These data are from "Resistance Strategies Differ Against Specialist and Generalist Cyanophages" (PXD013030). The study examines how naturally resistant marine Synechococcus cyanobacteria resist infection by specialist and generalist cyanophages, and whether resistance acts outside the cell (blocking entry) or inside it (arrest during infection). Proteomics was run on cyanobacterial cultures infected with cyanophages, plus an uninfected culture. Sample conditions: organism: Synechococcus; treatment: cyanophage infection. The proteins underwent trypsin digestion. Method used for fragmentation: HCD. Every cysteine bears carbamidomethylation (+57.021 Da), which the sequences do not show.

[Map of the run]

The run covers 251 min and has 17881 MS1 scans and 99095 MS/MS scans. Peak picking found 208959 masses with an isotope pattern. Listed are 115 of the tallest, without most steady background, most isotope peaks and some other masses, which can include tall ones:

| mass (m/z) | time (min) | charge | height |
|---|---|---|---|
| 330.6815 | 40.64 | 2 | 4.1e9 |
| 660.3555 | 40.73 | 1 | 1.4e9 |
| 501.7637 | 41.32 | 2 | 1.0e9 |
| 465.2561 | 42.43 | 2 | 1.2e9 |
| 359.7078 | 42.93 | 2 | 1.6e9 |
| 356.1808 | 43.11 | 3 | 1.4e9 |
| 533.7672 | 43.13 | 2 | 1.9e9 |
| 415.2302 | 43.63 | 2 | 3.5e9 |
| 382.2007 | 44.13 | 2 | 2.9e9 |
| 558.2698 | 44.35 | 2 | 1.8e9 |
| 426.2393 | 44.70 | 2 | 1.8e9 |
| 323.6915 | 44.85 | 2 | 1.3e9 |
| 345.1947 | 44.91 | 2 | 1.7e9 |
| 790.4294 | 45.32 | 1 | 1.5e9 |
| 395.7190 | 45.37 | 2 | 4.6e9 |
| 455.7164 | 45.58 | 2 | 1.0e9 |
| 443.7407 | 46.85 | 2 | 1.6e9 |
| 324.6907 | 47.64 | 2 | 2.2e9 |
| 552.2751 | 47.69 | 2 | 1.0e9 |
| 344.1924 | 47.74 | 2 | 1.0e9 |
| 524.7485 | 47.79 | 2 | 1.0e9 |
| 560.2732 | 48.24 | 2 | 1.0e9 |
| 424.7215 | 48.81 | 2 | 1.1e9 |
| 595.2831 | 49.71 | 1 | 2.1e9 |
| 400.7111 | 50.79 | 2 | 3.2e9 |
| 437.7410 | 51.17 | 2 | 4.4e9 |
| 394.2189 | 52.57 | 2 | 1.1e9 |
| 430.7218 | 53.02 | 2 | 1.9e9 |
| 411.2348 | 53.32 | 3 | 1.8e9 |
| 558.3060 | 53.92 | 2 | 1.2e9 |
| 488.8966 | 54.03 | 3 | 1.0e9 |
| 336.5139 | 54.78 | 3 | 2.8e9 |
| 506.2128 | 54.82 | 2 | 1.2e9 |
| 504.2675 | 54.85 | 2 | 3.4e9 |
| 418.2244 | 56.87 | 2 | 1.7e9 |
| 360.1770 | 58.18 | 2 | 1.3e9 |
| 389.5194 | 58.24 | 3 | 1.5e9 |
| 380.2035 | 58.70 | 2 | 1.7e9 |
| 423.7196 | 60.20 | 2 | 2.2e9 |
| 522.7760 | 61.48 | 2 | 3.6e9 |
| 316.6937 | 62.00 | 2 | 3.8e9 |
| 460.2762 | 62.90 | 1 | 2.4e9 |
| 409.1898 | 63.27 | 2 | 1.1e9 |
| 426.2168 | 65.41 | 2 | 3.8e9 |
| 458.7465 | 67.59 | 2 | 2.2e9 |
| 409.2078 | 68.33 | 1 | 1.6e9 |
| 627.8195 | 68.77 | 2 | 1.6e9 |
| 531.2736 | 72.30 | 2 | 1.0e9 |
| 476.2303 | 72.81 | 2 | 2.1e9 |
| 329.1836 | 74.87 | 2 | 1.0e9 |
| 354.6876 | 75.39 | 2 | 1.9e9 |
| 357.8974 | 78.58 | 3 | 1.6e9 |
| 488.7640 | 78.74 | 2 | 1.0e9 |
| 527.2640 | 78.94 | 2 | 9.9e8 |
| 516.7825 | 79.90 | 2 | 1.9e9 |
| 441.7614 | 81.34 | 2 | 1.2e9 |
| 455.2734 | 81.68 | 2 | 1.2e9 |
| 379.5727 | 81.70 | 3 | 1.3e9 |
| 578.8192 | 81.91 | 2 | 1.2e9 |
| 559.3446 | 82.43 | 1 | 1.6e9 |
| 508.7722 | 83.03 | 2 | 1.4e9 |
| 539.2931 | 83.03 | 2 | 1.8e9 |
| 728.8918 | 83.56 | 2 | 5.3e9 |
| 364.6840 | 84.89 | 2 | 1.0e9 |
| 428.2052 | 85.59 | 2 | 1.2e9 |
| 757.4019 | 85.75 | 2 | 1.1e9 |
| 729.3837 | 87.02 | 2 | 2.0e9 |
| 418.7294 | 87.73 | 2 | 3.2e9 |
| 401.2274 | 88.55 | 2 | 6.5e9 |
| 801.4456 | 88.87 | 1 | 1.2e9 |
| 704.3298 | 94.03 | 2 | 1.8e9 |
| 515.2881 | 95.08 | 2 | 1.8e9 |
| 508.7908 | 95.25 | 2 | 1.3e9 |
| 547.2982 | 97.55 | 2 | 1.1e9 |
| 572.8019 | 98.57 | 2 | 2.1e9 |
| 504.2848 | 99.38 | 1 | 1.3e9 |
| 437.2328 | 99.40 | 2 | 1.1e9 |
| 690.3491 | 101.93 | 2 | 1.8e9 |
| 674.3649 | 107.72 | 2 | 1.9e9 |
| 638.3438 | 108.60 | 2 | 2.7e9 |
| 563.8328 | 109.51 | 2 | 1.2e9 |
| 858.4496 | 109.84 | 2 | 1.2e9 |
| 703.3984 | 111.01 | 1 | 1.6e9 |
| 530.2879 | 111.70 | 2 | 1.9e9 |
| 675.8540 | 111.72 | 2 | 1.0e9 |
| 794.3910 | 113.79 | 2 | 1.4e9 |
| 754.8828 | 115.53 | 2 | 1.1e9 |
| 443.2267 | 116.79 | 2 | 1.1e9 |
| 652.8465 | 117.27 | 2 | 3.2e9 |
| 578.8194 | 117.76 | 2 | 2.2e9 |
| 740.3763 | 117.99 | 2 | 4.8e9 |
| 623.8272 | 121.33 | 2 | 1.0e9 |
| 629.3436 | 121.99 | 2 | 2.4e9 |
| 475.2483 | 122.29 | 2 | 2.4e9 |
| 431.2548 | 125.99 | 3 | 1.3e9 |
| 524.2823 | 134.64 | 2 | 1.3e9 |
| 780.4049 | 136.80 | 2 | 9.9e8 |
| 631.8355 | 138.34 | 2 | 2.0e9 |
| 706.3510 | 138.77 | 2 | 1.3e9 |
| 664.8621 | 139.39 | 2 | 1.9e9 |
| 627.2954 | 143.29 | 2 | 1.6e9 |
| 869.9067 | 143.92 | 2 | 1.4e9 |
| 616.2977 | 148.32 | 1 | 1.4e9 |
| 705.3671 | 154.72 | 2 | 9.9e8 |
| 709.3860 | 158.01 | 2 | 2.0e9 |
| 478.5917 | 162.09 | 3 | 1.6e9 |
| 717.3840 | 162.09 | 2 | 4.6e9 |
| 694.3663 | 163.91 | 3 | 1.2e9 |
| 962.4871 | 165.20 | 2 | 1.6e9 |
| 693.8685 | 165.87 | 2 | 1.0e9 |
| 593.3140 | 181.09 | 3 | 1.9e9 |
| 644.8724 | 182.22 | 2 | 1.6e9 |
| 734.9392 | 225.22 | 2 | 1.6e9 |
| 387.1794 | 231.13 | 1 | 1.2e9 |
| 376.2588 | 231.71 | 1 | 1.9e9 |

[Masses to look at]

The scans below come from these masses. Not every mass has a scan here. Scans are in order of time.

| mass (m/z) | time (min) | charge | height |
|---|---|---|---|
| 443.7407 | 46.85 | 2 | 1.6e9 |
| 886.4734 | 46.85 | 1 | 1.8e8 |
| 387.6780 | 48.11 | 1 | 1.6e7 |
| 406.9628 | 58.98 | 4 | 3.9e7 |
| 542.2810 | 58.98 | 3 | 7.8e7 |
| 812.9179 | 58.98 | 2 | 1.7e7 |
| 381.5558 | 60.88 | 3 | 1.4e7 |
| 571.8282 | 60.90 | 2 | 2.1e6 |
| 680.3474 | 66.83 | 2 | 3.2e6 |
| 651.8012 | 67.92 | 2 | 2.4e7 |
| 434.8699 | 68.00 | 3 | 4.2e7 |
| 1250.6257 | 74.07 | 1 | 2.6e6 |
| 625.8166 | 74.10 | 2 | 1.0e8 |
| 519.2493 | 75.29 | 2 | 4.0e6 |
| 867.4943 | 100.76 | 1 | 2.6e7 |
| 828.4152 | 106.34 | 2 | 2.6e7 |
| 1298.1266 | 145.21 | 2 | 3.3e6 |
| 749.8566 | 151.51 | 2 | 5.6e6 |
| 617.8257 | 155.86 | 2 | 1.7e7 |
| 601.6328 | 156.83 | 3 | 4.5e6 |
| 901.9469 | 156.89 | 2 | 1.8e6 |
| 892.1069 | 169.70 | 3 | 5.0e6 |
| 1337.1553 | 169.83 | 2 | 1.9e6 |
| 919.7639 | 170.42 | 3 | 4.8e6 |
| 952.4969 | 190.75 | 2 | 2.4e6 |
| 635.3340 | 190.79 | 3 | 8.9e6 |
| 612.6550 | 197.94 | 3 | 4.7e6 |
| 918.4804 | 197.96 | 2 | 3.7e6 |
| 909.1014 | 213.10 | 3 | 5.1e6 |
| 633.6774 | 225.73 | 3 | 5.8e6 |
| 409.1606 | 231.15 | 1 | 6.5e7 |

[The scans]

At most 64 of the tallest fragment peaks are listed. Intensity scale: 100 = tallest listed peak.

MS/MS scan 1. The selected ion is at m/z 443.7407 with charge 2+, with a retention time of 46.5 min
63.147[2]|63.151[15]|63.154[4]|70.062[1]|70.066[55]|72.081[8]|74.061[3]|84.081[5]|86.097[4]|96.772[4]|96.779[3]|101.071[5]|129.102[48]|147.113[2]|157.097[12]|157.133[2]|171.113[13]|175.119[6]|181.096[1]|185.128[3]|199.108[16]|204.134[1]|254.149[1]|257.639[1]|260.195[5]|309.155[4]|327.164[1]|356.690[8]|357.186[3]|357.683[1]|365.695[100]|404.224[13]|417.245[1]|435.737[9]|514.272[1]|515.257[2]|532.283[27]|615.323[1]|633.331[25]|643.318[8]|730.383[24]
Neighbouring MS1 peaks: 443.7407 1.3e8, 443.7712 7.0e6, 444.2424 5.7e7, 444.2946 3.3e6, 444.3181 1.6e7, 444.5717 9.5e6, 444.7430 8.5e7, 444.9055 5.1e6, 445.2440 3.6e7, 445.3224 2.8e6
Possible peptides: {"GVPTQSAAR": "99%"}
Annotation:
365.695 → y7++
70.066 → Imm-P
129.102 → a2+
532.283 → y5+
633.331 → y6+
730.383 → y7+
199.108 → internal PT
404.224 → y4+
171.113 → internal PT-CO
157.097 → b2+
72.081 → Imm-V
356.690 → y7-H2O++
175.119 → y1+
101.071 → Imm-Q
309.155 → internal PTQ-H2O
74.061 → Imm-T
357.186 → y7-NH3++
515.257 → y5-NH3+
327.164 → internal PTQ
254.149 → b3+
514.272 → y5-H2O+
257.639 → y5-H2O++
615.323 → y6-H2O+
181.096 → internal PT-H2O

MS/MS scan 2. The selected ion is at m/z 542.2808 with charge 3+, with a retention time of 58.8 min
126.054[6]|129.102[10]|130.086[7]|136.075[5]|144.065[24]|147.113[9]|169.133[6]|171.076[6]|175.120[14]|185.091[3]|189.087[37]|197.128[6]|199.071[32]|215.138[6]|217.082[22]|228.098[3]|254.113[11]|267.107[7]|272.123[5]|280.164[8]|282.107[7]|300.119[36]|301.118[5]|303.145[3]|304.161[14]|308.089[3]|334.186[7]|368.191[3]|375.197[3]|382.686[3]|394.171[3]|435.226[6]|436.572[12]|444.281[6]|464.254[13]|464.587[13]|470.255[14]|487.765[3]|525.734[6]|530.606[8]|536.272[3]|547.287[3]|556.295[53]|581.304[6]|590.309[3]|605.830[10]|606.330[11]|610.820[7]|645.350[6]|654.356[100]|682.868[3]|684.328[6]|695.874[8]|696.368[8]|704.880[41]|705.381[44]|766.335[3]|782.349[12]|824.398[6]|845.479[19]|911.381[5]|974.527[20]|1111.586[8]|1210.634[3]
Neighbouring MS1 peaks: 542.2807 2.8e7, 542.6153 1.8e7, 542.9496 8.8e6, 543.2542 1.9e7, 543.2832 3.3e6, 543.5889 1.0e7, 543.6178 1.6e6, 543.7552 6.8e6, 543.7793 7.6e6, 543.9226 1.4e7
Possible peptides: {"DTTPVHESASRPLSK": "99%"}
Annotation:
654.356 → y12++
556.295 → y10++
705.381 → y13++ 13C
704.880 → y13++
189.087 → a2+
300.119 → b3-H2O+
199.071 → b2-H2O+
217.082 → b2+
974.527 → y9+
845.479 → y8+
470.255 → y13+++
436.572 → y12+++
606.330 → y11++ 13C
605.830 → y11++
129.102 → y1-H2O+
147.113 → y1+
696.368 → y13-NH3++
695.874 → y13-H2O++
1111.586 → y10+
130.086 → y1-NH3+
267.107 → internal HE
334.186 → internal PVH
444.281 → y4+
645.350 → y12-H2O++
169.133 → internal PV-CO
197.128 → internal PV
487.765 → y9++
547.287 → y10-H2O++
536.272 → parent-H2O+++

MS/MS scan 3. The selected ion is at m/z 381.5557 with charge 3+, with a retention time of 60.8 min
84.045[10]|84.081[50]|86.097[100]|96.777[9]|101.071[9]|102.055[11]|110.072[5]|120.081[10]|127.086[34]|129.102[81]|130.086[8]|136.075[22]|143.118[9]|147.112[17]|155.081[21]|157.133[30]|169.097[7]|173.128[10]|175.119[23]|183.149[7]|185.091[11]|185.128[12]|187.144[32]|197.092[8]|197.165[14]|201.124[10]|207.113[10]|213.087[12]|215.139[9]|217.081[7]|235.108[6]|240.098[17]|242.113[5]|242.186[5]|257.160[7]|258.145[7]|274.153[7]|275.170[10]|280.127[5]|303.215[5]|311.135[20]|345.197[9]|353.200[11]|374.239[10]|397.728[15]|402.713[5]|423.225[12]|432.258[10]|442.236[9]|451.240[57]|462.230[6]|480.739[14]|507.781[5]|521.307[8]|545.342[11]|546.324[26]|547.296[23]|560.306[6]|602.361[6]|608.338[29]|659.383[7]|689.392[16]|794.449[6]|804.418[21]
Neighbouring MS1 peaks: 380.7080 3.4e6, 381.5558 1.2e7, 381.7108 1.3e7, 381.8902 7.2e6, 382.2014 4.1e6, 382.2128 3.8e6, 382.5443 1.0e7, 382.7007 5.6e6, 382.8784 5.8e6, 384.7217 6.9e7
Possible peptides: {"KLPDSGELKR": "99%"}
Annotation:
86.097 → Imm-L/I
451.240 → y8++
84.081 → Imm-K-NH3
175.119 → y1+
804.418 → y7+
689.392 → y6+
545.342 → y4+
102.055 → Imm-E
84.045 → Imm-E-H2O
345.197 → y6++
442.236 → y8-H2O++
602.361 → y5+
402.713 → y7++
303.215 → y2+
242.186 → b2+
507.781 → y9++

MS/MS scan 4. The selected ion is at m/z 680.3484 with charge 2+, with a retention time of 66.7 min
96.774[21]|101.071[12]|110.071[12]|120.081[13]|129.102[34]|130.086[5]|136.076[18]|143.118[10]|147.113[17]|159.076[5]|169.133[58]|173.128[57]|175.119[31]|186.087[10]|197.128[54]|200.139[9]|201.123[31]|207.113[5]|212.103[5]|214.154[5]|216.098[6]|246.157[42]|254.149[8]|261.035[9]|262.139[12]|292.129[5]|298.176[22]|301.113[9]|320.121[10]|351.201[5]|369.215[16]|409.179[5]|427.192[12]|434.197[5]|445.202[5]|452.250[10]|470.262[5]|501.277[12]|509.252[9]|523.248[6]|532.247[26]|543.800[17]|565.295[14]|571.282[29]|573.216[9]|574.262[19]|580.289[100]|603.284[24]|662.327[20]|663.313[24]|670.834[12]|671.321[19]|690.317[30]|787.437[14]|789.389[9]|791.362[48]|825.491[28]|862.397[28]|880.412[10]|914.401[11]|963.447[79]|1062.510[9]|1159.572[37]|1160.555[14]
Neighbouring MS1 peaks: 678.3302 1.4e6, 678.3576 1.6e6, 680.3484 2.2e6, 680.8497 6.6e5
Possible peptides: {"TVPVTATSAGGGDAR": "99%"}
Annotation:
580.289 → y13++
963.447 → y11+
169.133 → internal VP-CO
173.128 → a2+
197.128 → internal VP
791.362 → y9+
246.157 → y2+
1159.572 → y13+
175.119 → y1+
201.123 → b2+
690.317 → y8+
571.282 → y13-H2O++
862.397 → y10+
532.247 → y6+
603.284 → y7+
298.176 → b3+
369.215 → internal PVTA
186.087 → internal AGG
1062.510 → y12+
301.113 → internal GGDA
523.248 → y12-NH3++
216.098 → internal SAG
159.076 → internal SA
470.262 → internal PVTAT

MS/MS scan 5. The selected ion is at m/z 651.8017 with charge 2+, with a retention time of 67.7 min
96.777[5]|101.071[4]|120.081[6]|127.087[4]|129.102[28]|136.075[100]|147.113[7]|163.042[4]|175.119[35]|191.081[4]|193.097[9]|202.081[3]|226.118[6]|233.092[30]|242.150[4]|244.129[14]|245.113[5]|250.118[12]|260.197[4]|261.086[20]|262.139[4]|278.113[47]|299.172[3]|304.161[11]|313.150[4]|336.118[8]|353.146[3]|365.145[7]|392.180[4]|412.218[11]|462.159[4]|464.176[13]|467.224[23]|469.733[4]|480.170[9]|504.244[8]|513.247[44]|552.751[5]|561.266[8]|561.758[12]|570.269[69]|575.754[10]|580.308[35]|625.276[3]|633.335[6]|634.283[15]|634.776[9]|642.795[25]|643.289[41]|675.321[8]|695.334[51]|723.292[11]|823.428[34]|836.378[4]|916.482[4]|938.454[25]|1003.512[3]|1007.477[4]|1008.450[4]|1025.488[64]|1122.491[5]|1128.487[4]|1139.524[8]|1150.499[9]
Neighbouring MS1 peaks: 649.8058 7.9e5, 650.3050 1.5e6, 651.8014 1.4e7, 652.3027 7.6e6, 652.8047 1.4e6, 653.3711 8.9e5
Possible peptides: {"YNSDKDLYER": "99%"}
Annotation:
136.075 → Imm-Y
570.269 → y9++
1025.488 → y8+
695.334 → y5+
278.113 → b2+
513.247 → y8++
643.289 → parent-NH3++
580.308 → y4+
175.119 → y1+
823.428 → y6+
938.454 → y7+
642.795 → parent-H2O++
467.224 → y3+
261.086 → b2-NH3+
244.129 → internal DK
250.118 → a2+
561.758 → y9-NH3++
304.161 → y2+
723.292 → b6+
412.218 → y6++
480.170 → b4+
1139.524 → y9+
504.244 → y8-H2O++
561.266 → y9-H2O++
365.145 → b3+
469.733 → y7++
1007.477 → y8-H2O+
462.159 → b4-H2O+
836.378 → b7+
392.180 → internal DLY
1128.487 → b9+
202.081 → internal NS
353.146 → b6-H2O++

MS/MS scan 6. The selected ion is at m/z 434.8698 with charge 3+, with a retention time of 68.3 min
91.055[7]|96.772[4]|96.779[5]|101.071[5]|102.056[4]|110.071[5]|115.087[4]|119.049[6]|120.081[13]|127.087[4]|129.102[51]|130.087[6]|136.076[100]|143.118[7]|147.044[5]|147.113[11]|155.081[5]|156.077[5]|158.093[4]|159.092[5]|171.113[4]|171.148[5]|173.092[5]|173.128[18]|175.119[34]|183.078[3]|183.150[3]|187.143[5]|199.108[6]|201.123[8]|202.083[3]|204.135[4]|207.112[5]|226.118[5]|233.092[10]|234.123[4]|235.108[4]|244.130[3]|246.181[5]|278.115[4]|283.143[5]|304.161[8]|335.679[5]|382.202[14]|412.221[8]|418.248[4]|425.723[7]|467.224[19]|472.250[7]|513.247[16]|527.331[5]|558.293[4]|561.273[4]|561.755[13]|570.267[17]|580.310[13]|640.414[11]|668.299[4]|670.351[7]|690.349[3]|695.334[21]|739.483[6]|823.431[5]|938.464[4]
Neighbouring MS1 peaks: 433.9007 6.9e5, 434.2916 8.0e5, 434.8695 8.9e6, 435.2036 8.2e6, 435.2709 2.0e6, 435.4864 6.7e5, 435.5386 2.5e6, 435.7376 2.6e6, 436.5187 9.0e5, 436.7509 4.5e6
Same neutral mass as scan 5, in a different charge state. Recurring here: scan 5's y3+, y4+, y5+, y6+, y6++, y7+, y8++ and y9++.
Possible peptides: {"YNSDKDLYER": "99%"}
Annotation:
136.076 → Imm-Y
175.119 → y1+
695.334 → y5+
467.224 → y3+
570.267 → y9++
513.247 → y8++
580.310 → y4+
561.755 → y9-NH3++
412.221 → y6++
304.161 → y2+
823.431 → y6+
102.056 → Imm-E
158.093 → y1-NH3+
278.115 → b2+
561.273 → y9-H2O++
938.464 → y7+
244.130 → internal DK
202.083 → internal NS

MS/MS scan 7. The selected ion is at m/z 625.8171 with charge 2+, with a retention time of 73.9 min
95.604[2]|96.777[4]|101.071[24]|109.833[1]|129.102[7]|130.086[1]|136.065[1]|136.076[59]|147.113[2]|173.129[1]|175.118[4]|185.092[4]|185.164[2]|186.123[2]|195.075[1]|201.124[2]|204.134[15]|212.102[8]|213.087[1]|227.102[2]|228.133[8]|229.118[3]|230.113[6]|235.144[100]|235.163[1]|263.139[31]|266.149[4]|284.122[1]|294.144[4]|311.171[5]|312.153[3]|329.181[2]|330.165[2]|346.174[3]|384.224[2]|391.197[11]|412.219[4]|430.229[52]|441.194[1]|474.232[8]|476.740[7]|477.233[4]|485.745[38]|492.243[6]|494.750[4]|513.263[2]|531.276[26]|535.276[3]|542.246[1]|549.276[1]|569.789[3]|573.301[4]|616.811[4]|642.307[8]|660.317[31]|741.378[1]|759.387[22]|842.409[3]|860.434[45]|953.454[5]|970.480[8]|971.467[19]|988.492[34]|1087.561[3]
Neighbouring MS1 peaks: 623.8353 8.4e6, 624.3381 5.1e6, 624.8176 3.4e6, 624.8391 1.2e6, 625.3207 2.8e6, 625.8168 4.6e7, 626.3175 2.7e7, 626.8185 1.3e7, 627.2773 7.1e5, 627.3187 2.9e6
Possible peptides: {"YVQTVETPEGK": "99%"}
Annotation:
235.144 → a2+
136.076 → Imm-Y
430.229 → y4+
860.434 → y8+
485.745 → y9-H2O++
988.492 → y9+
660.317 → y6+
263.139 → b2+
531.276 → y5+
101.071 → Imm-Q
759.387 → y7+
971.467 → y9-NH3+
204.134 → y2+
391.197 → b3+
474.232 → b4-H2O+
970.480 → y9-H2O+
212.102 → internal QT-H2O
642.307 → y6-H2O+
228.133 → internal VQ
129.102 → y1-H2O+
492.243 → b4+
230.113 → internal QT
311.171 → internal VQT-H2O
494.750 → y9++
573.301 → b5-H2O+
616.811 → parent-H2O++
412.219 → y4-H2O+
312.153 → internal TVE-H2O
535.276 → y10-H2O++
229.118 → internal VE
1087.561 → y10+
201.124 → internal TV
186.123 → y2-H2O+
330.165 → internal TVE
227.102 → internal PE
329.181 → internal VQT
147.113 → y1+
513.263 → y5-H2O+
284.122 → internal PEG
741.378 → y7-H2O+
173.129 → internal TV-CO
130.086 → y1-NH3+

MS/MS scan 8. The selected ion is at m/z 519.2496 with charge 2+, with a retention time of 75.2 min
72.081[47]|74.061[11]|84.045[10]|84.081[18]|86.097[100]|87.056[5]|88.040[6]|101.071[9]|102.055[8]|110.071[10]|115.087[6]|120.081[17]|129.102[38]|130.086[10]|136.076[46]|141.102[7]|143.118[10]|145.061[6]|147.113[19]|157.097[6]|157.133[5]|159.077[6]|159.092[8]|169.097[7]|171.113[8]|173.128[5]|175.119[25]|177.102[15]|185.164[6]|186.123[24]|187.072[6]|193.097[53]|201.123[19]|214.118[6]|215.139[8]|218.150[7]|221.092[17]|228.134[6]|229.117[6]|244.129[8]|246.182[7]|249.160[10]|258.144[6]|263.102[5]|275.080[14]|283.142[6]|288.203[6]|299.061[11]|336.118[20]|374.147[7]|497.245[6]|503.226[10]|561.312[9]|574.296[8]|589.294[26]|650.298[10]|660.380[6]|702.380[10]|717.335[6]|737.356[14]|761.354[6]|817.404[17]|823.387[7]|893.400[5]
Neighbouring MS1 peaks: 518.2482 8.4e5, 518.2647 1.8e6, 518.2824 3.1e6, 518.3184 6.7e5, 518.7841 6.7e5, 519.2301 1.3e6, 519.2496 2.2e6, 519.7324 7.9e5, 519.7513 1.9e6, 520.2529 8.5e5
Possible peptides: {"GYDIGENAAK": "99%"}
Annotation:
86.097 → Imm-L/I
193.097 → a2+
136.076 → Imm-Y
129.102 → y1-H2O+
589.294 → y6+
336.118 → b3+
201.123 → y2-NH3+
147.113 → y1+
84.081 → Imm-K-NH3
817.404 → y8+
221.092 → b2+
702.380 → y7+
130.086 → y1-NH3+
84.045 → Imm-E-H2O
102.055 → Imm-E
218.150 → y2+
88.040 → Imm-D
87.056 → Imm-N

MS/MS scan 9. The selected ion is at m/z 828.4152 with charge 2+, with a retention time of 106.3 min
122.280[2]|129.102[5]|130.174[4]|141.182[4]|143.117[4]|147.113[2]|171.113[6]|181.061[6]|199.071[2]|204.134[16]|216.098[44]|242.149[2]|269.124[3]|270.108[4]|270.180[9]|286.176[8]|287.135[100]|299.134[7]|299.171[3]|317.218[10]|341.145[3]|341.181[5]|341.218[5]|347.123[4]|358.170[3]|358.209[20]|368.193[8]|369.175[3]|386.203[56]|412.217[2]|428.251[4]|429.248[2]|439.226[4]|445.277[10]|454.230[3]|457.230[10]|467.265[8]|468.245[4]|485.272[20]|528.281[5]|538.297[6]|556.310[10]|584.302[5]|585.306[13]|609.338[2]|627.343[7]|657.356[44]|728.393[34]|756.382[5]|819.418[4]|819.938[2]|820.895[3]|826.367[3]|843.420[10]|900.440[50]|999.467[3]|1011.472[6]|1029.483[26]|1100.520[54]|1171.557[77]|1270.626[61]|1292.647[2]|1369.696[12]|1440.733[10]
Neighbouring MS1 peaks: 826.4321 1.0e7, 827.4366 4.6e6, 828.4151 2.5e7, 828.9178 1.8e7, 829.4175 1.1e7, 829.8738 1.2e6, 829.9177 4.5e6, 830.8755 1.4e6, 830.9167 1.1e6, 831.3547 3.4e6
Possible peptides: {"SQAVVAAEGDAPDQLGK": "99%"}
Annotation:
287.135 → b3+
1171.557 → y12+
1270.626 → y13+
386.203 → b4+
1100.520 → y11+
900.440 → y9+
657.356 → y6+
216.098 → b2+
728.393 → y7+
1029.483 → y10+
358.209 → a4+
485.272 → b5+
204.134 → y2+
1369.696 → y14+
843.420 → y8+
1440.733 → y15+
317.218 → y3+
556.310 → b6+
445.277 → y4+
270.180 → internal AVV
368.193 → b4-H2O+
467.265 → b5-H2O+
627.343 → b7+
171.113 → internal AV
538.297 → b6-H2O+
1011.472 → y10-H2O+
756.382 → b8+
129.102 → y1-H2O+
341.218 → internal AVVA
143.117 → internal AV-CO
428.251 → y4-NH3+
468.245 → b5-NH3+
270.108 → b3-NH3+
341.145 → internal PDQ
299.171 → internal QAV
269.124 → b3-H2O+
369.175 → b4-NH3+
999.467 → b11+
454.230 → internal PDQL
147.113 → y1+
609.338 → b7-H2O+
199.071 → b2-NH3+
242.149 → internal QL

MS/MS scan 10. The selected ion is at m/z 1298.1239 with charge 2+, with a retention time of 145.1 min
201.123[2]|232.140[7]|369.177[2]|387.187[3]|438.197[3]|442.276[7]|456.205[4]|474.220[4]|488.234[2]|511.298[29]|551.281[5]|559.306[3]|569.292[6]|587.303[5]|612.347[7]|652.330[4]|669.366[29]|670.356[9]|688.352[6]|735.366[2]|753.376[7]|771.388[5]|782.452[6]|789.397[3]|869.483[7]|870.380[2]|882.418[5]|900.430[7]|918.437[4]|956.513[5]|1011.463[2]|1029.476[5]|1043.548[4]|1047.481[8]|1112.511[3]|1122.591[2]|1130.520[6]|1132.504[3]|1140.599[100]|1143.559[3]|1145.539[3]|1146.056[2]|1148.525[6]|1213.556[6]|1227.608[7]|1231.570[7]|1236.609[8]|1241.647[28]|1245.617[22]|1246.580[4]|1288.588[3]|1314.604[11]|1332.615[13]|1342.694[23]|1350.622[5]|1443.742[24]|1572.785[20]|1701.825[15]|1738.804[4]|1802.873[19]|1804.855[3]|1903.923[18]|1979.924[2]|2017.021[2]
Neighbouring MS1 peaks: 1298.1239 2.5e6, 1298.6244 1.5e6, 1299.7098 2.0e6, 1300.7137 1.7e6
Possible peptides: none found

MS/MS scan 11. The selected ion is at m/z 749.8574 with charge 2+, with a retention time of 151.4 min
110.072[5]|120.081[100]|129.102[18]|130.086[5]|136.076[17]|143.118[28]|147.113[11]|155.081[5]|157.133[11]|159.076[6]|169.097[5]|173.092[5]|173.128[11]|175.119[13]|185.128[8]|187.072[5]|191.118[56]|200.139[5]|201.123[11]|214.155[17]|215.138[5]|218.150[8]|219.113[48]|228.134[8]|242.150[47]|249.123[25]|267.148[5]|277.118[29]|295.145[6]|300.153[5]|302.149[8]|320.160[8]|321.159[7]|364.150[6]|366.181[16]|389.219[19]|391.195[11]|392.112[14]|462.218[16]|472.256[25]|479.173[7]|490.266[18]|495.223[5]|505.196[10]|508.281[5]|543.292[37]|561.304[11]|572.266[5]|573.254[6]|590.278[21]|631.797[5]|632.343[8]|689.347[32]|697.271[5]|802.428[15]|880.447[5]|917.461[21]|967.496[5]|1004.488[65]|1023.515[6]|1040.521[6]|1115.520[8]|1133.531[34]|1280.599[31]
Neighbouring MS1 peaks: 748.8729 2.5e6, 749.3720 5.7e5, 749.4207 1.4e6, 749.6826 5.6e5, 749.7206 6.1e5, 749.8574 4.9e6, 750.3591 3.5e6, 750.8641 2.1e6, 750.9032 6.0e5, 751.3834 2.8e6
Possible peptides: {"AFFESDIVQDEAK": "99%"}
Annotation:
120.081 → Imm-F
1004.488 → y9+
191.118 → a2+
219.113 → b2+
1133.531 → y10+
689.347 → y6+
1280.599 → y11+
277.118 → internal FE
249.123 → internal FE-CO
590.278 → y5+
917.461 → y8+
129.102 → y1-H2O+
462.218 → y4+
366.181 → b3+
802.428 → y7+
147.113 → y1+
201.123 → y2-NH3+
1115.520 → y10-H2O+
228.134 → internal VQ
218.150 → y2+
479.173 → internal FESD
364.150 → internal FES
573.254 → y5-NH3+
295.145 → internal FF
572.266 → y5-H2O+
631.797 → y11-H2O++
495.223 → b4+
130.086 → y1-NH3+
267.148 → internal FF-CO
200.139 → y2-H2O+

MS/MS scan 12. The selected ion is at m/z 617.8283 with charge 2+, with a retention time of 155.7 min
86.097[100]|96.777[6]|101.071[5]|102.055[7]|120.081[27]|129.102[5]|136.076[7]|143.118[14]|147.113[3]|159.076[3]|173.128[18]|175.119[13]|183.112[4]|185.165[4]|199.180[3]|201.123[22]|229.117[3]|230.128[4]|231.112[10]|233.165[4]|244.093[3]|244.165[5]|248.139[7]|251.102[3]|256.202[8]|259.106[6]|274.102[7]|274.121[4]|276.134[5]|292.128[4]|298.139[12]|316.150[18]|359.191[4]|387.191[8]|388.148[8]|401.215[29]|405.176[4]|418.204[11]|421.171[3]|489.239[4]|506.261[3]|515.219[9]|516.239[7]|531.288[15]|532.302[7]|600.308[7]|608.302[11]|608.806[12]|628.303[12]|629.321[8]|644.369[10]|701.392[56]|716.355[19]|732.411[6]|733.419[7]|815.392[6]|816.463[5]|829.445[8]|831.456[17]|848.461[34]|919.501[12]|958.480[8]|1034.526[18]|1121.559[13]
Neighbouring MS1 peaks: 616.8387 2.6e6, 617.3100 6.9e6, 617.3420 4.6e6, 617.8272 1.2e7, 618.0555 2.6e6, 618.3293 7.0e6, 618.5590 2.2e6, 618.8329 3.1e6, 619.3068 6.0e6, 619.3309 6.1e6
Possible peptides: {"LSDAFGLINER": "99%"}
Annotation:
86.097 → Imm-L/I
701.392 → y6+
848.461 → y7+
120.081 → Imm-F
201.123 → b2+
173.128 → a2+
1034.526 → y9+
316.150 → b3+
531.288 → y4+
175.119 → y1+
1121.559 → y10+
298.139 → b3-H2O+
919.501 → y8+
418.204 → y3+
644.369 → y5+
387.191 → b4+
274.102 → internal SDA
102.055 → Imm-E
276.134 → internal AFG
183.112 → b2-H2O+
359.191 → a4+
421.171 → internal SDAF
244.093 → internal NE

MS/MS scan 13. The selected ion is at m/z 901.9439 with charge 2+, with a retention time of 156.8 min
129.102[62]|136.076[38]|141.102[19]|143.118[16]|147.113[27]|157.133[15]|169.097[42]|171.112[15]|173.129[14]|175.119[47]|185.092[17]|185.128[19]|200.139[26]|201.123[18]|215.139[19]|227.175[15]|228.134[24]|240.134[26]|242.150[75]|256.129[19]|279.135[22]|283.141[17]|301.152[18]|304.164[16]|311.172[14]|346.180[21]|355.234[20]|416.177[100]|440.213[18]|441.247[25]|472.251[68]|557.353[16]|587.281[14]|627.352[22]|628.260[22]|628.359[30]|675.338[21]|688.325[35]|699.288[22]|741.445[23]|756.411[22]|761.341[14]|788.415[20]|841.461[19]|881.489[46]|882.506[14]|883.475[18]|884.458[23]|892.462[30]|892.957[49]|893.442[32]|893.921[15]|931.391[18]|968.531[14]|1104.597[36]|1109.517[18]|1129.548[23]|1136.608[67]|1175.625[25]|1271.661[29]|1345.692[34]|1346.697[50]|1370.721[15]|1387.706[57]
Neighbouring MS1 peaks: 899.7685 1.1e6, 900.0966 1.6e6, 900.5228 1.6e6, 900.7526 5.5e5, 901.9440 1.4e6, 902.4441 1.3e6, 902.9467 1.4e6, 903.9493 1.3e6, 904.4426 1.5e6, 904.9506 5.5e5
Possible peptides: {"KGDDPDAPELAFEASLK": "85%", "something unlisted": "15%"}
Annotation:
416.177 → b4+
129.102 → y1-H2O+
1387.706 → y13+
169.097 → b2-NH3+
1104.597 → y10+
893.442 → parent-NH3++
147.113 → y1+
1175.625 → y11+
699.288 → b7+
628.260 → b6+
1109.517 → b11+
301.152 → b3+
283.141 → b3-H2O+

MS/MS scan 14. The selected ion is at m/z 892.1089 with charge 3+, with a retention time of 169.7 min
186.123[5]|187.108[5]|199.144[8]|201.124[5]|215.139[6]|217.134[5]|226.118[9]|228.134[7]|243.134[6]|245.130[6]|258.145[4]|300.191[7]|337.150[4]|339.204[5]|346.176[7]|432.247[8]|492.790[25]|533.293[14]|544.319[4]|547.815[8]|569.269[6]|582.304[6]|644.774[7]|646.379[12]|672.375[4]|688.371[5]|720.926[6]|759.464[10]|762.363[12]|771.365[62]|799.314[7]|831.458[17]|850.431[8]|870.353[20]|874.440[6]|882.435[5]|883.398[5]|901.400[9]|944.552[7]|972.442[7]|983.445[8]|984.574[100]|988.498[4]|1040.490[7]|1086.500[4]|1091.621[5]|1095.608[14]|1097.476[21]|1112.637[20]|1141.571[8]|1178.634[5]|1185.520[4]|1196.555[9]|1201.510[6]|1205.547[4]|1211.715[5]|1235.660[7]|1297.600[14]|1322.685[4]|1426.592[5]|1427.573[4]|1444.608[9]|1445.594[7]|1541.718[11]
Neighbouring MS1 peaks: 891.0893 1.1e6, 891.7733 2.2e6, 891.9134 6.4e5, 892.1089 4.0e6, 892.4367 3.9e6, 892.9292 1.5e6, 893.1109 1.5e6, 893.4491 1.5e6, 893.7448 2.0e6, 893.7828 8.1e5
Possible peptides: {"VVTWGDNEAGGDSSSVQPQLLTGVEK as its M+1 isotope": "99%"}
Annotation:
984.574 → y9+
492.790 → y9++
1112.637 → y10+
533.293 → y5+
1095.608 → y10-NH3+
646.379 → y6+
759.464 → y7+
226.118 → internal QP
1444.608 → b15-H2O+
901.400 → b8+
199.144 → b2+
432.247 → y4+
547.815 → y10-H2O++
972.442 → b9+
228.134 → internal VQ
300.191 → b3+
1445.594 → b15-NH3+
215.139 → internal LT
1201.510 → b12+
883.398 → b8-H2O+
201.124 → internal VT
187.108 → internal SV
1211.715 → y11+
339.204 → internal PQL
1086.500 → b11+
258.145 → y2-H2O+

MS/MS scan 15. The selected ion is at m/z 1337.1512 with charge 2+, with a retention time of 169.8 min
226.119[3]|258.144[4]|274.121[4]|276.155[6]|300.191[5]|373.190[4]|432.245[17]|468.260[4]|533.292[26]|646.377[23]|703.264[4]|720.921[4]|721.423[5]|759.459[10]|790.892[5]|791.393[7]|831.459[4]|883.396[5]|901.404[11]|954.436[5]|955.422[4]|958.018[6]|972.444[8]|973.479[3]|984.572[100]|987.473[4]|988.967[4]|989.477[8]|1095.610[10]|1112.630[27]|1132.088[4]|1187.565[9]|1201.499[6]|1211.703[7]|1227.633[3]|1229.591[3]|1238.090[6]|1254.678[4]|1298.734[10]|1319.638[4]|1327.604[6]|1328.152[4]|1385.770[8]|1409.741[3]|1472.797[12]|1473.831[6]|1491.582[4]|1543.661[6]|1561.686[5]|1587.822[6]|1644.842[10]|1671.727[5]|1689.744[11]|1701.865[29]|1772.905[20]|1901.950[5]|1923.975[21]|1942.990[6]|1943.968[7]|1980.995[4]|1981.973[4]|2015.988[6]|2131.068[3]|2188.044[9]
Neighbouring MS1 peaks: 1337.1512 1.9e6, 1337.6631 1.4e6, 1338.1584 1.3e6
Possible peptides: {"VVTWGDNEAGGDSSSVQPQLLTGVEK": "99%"}
Annotation:
984.572 → y9+
1701.865 → y17+
1112.630 → y10+
533.292 → y5+
646.377 → y6+
1772.905 → y18+
432.245 → y4+
1472.797 → y14+
901.404 → b8+
1689.744 → b17+
1644.842 → y16+
1298.734 → y12+
759.459 → y7+
1095.610 → y10-NH3+
2188.044 → y22+
1187.565 → y23++
972.444 → b9+
1385.770 → y13+
1211.703 → y11+
1238.090 → y24++
2015.988 → y20+
276.155 → y2+
1201.499 → b12+
1543.661 → b16-H2O+
1587.822 → y15+
1671.727 → b17-H2O+
883.396 → b8-H2O+
1901.950 → y19+
1561.686 → b16+
300.191 → b3+
954.436 → b9-H2O+
955.422 → b9-NH3+
258.144 → y2-H2O+
468.260 → b4-H2O+
1328.152 → parent-H2O++
226.119 → internal QP

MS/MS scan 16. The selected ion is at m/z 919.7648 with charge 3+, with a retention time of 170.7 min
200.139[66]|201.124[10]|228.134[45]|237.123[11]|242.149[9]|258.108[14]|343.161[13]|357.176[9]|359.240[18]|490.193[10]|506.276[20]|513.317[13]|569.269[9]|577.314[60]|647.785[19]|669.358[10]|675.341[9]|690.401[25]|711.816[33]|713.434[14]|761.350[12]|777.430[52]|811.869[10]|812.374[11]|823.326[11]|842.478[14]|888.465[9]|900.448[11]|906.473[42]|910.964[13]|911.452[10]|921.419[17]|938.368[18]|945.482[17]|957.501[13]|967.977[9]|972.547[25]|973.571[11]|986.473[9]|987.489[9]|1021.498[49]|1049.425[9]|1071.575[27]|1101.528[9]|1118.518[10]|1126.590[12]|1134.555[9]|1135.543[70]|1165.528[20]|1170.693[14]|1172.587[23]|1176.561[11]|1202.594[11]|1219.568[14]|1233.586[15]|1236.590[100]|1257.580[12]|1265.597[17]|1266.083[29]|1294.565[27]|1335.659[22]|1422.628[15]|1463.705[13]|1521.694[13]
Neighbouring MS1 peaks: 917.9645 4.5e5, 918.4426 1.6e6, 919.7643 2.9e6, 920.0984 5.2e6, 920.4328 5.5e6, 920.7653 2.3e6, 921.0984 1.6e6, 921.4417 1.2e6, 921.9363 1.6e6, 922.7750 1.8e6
Possible peptides: {"NLDMSM[Dioxidation]VDKVEQVTNDESIAM[Oxidation]ALR": "55%", "NLDM[Dioxidation]SMVDKVEQVTNDESIAM[Oxidation]ALR": "30%"}
Annotation (best match):
1236.590 → y11+
1135.543 → y10+
200.139 → a2+
577.314 → y5+
777.430 → y7+
1021.498 → y9+
228.134 → b2+
906.473 → y8+
711.816 → b12++
1294.565 → b11+
690.401 → y6+
1172.587 → y11-CH4SO+
1335.659 → y12+
506.276 → y4+
1165.528 → b10+
647.785 → b11++
938.368 → b8+
359.240 → y3+
1422.628 → b12+
842.478 → y8-CH4SO+
258.108 → internal EQ
1219.568 → y11-NH3+
713.434 → y7-CH4SO+
513.317 → y5-CH4SO+
343.161 → b3+
1521.694 → b13+
957.501 → y9-CH4SO+
1463.705 → y13+
761.350 → b13++
812.374 → b14++ 13C
823.326 → b7+
1118.518 → y10-NH3+
201.124 → internal VT
811.869 → b14++
967.977 → y17++
357.176 → internal VEQ
888.465 → y8-H2O+
1049.425 → b9-NH3+

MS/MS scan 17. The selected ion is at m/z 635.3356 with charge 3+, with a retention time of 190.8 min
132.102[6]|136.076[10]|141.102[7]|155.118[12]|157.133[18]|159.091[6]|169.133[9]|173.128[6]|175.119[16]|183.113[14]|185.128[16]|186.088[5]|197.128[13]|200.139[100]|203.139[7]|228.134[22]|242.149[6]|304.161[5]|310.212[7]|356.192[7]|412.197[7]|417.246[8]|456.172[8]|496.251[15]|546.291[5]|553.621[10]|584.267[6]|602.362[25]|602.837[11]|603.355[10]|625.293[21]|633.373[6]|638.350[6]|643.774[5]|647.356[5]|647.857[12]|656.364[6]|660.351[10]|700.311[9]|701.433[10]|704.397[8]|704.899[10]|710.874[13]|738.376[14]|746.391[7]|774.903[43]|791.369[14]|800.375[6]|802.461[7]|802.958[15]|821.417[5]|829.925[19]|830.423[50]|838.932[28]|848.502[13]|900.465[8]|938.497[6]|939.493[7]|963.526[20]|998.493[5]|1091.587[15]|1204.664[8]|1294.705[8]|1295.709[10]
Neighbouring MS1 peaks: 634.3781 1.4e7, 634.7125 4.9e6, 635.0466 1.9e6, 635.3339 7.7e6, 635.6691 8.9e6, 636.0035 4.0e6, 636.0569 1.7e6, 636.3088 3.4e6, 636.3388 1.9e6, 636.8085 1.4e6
Possible peptides: {"NIQGATDLQDFVGKLER": "99%"}
Annotation:
200.139 → a2+
830.423 → y15-NH3++
774.903 → y14++
838.932 → y15++
602.362 → y5+
228.134 → b2+
963.526 → y8+
829.925 → y15-H2O++
175.119 → y1+
1091.587 → y9+
710.874 → y12++
848.502 → y7+
602.837 → y10++
660.351 → y11++
701.433 → y6+
417.246 → y3+
1204.664 → y10+
746.391 → y13++
356.192 → b3+
242.149 → internal IQ
186.088 → internal QG
304.161 → y2+
546.291 → y9++

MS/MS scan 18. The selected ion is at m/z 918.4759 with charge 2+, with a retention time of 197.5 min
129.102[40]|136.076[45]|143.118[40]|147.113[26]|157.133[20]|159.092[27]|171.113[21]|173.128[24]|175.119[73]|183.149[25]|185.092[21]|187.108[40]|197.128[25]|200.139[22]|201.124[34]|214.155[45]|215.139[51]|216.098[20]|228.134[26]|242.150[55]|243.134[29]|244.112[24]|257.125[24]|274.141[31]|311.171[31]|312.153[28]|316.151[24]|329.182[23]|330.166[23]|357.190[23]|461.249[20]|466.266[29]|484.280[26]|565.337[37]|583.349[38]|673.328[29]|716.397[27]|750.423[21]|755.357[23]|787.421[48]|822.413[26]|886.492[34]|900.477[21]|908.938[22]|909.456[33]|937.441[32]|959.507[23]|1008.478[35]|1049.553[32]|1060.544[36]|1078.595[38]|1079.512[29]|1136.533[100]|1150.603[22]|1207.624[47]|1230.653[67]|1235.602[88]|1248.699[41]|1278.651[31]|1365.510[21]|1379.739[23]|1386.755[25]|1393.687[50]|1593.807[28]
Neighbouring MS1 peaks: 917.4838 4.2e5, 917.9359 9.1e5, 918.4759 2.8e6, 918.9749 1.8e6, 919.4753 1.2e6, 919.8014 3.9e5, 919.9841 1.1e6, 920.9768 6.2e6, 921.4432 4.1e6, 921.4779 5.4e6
Possible peptides: {"SVITTVVGAADSASRFPSA": "90%"}
Annotation:
1136.533 → y12+
1235.602 → y13+
187.108 → b2+
583.349 → b6-H2O+
1008.478 → y10+
937.441 → y9+
274.141 → y3+
1079.512 → y11+
484.280 → b5-H2O+
822.413 → y8+
228.134 → internal VGA

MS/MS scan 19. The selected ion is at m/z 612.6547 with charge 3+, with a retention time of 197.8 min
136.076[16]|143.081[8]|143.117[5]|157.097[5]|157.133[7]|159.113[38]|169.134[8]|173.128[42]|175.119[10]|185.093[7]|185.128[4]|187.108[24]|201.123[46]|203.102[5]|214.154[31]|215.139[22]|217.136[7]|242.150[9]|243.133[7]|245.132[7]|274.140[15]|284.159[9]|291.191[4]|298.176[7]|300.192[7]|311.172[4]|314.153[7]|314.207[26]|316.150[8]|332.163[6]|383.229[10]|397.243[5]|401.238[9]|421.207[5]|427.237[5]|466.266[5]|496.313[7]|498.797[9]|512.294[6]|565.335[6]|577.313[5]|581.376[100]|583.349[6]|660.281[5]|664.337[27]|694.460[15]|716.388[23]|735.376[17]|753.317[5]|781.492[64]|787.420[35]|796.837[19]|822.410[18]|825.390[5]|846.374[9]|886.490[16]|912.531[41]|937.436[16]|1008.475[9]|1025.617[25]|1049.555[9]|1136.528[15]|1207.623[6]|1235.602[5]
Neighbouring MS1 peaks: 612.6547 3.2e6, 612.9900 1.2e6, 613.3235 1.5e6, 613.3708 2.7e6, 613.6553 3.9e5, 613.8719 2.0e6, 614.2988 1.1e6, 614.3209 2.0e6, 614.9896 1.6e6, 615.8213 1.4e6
The same neutral mass as scan 18, at another charge and at about the same time. The peaks in common include that scan's b2+, y3+, y8+, y9+, y10+, y12+ and y13+.
Possible peptides: {"SVITTVVGAADSASRFPSA": "99%"}
Annotation:
159.113 → a2+
664.337 → y6+
314.207 → internal VIT
187.108 → b2+
822.410 → y8+
735.376 → y7+
937.436 → y9+
274.140 → y3+
1136.528 → y12+
383.229 → b4-H2O+
1008.475 → y10+
401.238 → b4+
300.192 → b3+
332.163 → internal FPS
583.349 → b6-H2O+
1235.602 → y13+
421.207 → y4+
577.313 → y5+

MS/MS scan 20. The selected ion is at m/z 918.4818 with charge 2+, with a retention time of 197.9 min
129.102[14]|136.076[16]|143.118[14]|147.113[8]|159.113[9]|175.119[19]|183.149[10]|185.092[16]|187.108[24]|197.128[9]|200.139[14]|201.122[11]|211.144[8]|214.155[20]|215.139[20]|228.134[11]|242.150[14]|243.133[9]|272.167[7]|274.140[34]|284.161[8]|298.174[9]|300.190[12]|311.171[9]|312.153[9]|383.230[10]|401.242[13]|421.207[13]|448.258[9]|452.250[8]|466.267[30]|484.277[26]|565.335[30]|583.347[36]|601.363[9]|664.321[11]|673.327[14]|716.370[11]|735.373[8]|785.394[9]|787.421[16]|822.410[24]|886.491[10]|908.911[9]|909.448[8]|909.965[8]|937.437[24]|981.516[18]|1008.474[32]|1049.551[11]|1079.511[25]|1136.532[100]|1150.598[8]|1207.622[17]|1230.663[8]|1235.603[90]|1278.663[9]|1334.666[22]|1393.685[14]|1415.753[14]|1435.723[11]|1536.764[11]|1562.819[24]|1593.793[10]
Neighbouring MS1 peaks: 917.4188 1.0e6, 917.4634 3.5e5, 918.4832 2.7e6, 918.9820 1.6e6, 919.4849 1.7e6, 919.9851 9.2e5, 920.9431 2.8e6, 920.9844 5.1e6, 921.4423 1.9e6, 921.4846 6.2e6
The same neutral mass as scan 19, in a different charge state and at about the same time. The peaks in common include scan 19's y3+, y4+, y7+, y8+, y9+, y10+, y12+ and y13+.
Possible peptides: {"SVITTVVGAADSASRFPSA": "99%"}
Annotation:
1136.532 → y12+
1235.603 → y13+
583.347 → b6-H2O+
274.140 → y3+
1008.474 → y10+
484.277 → b5-H2O+
1079.511 → y11+
1562.819 → b16+
937.437 → y9+
187.108 → b2+
822.410 → y8+
1334.666 → y14+
215.139 → internal IT
185.092 → internal PS
1415.753 → b15+
401.242 → b4+
421.207 → y4+
300.190 → b3+
201.122 → internal TV
228.134 → internal VGA
1435.723 → y15+
1536.764 → y16+
383.230 → b4-H2O+
197.128 → internal IT-H2O
159.113 → a2+
735.373 → y7+
909.965 → parent-NH3++

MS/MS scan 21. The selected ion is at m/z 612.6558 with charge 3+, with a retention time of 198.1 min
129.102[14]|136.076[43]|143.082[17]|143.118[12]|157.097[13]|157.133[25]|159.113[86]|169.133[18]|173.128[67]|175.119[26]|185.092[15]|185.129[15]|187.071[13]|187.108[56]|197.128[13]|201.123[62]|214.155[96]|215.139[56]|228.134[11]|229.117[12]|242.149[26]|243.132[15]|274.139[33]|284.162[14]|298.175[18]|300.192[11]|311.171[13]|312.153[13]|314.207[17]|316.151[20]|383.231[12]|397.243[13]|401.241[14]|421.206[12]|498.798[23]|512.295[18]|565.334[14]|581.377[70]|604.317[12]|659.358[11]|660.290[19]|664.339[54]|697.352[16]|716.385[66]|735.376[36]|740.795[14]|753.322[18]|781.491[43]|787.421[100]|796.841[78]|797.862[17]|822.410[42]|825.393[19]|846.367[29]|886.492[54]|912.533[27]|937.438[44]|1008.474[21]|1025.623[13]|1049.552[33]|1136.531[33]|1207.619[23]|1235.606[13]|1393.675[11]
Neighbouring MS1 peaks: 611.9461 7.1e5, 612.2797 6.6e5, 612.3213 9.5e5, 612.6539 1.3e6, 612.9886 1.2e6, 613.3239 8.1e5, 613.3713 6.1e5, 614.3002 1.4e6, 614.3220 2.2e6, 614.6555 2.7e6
The same precursor as scan 19 and at about the same time. Recurring here: scan 19's y4+, y6+, y7+, y8+, y9+, y10+, y12+ and y13+.
Possible peptides: {"SVITTVVGAADSASRFPSA": "99%"}
Annotation:
159.113 → a2+
187.108 → b2+
664.339 → y6+
937.438 → y9+
822.410 → y8+
735.376 → y7+
274.139 → y3+
1136.531 → y12+
1008.474 → y10+
314.207 → internal VIT
401.241 → b4+
1235.606 → y13+
421.206 → y4+
383.231 → b4-H2O+
228.134 → internal VGA
300.192 → b3+

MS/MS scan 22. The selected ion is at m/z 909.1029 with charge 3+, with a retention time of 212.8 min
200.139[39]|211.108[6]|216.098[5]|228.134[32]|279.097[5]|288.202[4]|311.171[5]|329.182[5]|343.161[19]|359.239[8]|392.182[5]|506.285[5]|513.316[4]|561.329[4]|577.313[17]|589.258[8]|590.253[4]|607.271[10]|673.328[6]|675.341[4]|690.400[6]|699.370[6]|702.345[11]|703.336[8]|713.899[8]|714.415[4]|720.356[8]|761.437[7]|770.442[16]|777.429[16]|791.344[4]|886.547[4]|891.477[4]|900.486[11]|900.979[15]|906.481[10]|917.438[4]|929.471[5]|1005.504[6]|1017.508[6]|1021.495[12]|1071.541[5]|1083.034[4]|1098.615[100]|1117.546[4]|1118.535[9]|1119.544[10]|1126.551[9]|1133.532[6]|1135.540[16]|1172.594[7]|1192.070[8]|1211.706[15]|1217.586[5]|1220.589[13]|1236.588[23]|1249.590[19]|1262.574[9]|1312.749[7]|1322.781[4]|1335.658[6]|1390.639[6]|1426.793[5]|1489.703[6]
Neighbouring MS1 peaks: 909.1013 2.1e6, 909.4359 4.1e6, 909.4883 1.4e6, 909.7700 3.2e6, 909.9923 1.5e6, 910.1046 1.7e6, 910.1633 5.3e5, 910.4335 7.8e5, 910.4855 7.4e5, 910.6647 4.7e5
Possible peptides: {"NLDMSMVDKVEQVTNDESIAM[Oxidation]ALR": "99%"}
Annotation:
200.139 → a2+
228.134 → b2+
1236.588 → y11+
343.161 → b3+
1249.590 → y22++
577.313 → y5+
1135.540 → y10+
777.429 → y7+
1021.495 → y9+
906.481 → y8+
1126.551 → y20++
1262.574 → b11+
1192.070 → y21++
359.239 → y3+
1172.594 → y11-CH4SO+
1133.532 → b10+
690.400 → y6+
1017.508 → y18++
1335.658 → y12+
1489.703 → b13+
1390.639 → b12+
211.108 → b2-NH3+
1071.541 → y10-CH4SO+
216.098 → internal TN
311.171 → internal QVT-H2O
1217.586 → y22-CH4SO++
329.182 → internal QVT
791.344 → b7+
513.316 → y5-CH4SO+
1083.034 → y19++
288.202 → y2+

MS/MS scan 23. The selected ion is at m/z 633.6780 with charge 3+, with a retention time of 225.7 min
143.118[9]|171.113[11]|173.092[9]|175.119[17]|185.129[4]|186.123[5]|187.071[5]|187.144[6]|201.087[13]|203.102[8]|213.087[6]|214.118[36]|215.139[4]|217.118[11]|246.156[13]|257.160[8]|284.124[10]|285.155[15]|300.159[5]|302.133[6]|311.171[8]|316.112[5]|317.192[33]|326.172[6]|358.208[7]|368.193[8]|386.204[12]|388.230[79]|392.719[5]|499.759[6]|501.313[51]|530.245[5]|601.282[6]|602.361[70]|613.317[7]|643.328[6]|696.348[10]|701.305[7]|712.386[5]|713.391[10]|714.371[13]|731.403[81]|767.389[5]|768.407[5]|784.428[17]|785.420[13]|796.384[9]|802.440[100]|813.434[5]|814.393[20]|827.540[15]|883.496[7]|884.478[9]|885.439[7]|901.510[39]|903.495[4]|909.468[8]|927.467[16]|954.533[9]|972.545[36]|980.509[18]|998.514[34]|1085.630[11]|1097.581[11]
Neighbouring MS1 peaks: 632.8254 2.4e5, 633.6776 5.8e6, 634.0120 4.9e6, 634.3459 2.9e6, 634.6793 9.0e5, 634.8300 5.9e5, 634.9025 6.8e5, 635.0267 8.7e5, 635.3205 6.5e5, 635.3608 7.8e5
Possible peptides: {"GGVATGEELLAVAETLAAAR": "99%"}
Annotation:
802.440 → y8+
731.403 → y7+
388.230 → y4+
602.361 → y6+
501.313 → y5+
901.510 → y9+
214.118 → b3+
972.545 → y10+
998.514 → b11+
317.192 → y3+
814.393 → b9+
980.509 → b11-H2O+
175.119 → y1+
784.428 → y8-H2O+
285.155 → b4+
785.420 → y8-NH3+
201.087 → internal AE
714.371 → y7-NH3+
246.156 → y2+
386.204 → b5+
1085.630 → y11+
1097.581 → b12+
171.113 → internal VA
284.124 → internal AET-H2O
713.391 → y7-H2O+
796.384 → b9-H2O+
143.118 → internal VA-CO
173.092 → internal AT
884.478 → y9-NH3+
954.533 → y10-H2O+
909.468 → b10-H2O+
368.193 → b5-H2O+
257.160 → a4+
883.496 → y9-H2O+
701.305 → b8+
358.208 → a5+
302.133 → internal AET
187.144 → internal TL-CO
186.123 → a3+
316.112 → internal GEE
187.071 → internal GE
392.719 → y8-H2O++
215.139 → internal TL
185.129 → internal LA

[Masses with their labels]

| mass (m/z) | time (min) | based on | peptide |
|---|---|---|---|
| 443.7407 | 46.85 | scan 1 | GVPTQSAAR |
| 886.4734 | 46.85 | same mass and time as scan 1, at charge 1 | GVPTQSAAR |
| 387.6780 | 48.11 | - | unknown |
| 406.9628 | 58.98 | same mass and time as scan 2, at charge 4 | DTTPVHESASRPLSK |
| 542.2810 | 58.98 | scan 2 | DTTPVHESASRPLSK |
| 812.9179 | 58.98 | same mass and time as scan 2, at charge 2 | DTTPVHESASRPLSK |
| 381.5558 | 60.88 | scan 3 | KLPDSGELKR |
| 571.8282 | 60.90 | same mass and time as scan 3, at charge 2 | KLPDSGELKR |
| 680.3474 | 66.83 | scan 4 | TVPVTATSAGGGDAR |
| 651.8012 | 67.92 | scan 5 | YNSDKDLYER |
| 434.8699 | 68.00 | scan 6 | YNSDKDLYER |
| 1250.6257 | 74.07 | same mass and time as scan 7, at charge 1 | YVQTVETPEGK |
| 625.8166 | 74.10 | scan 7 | YVQTVETPEGK |
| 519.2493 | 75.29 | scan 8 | GYDIGENAAK |
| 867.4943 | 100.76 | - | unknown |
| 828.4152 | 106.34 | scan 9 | SQAVVAAEGDAPDQLGK |
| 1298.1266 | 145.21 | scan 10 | unknown |
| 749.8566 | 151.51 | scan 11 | AFFESDIVQDEAK |
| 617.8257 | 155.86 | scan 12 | LSDAFGLINER |
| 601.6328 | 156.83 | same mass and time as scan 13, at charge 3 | KGDDPDAPELAFEASLK |
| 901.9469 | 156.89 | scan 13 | KGDDPDAPELAFEASLK |
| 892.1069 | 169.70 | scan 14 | VVTWGDNEAGGDSSSVQPQLLTGVEK as its M+1 isotope |
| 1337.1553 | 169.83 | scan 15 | VVTWGDNEAGGDSSSVQPQLLTGVEK |
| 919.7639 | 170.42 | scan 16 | NLDMSM[Dioxidation]VDKVEQVTNDESIAM[Oxidation]ALR (site uncertain) |
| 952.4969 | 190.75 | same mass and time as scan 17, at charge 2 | NIQGATDLQDFVGKLER |
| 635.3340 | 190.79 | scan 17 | NIQGATDLQDFVGKLER |
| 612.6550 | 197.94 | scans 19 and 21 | SVITTVVGAADSASRFPSA |
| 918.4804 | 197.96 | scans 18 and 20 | SVITTVVGAADSASRFPSA |
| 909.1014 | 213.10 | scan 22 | NLDMSMVDKVEQVTNDESIAM[Oxidation]ALR |
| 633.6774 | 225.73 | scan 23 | GGVATGEELLAVAETLAAAR |
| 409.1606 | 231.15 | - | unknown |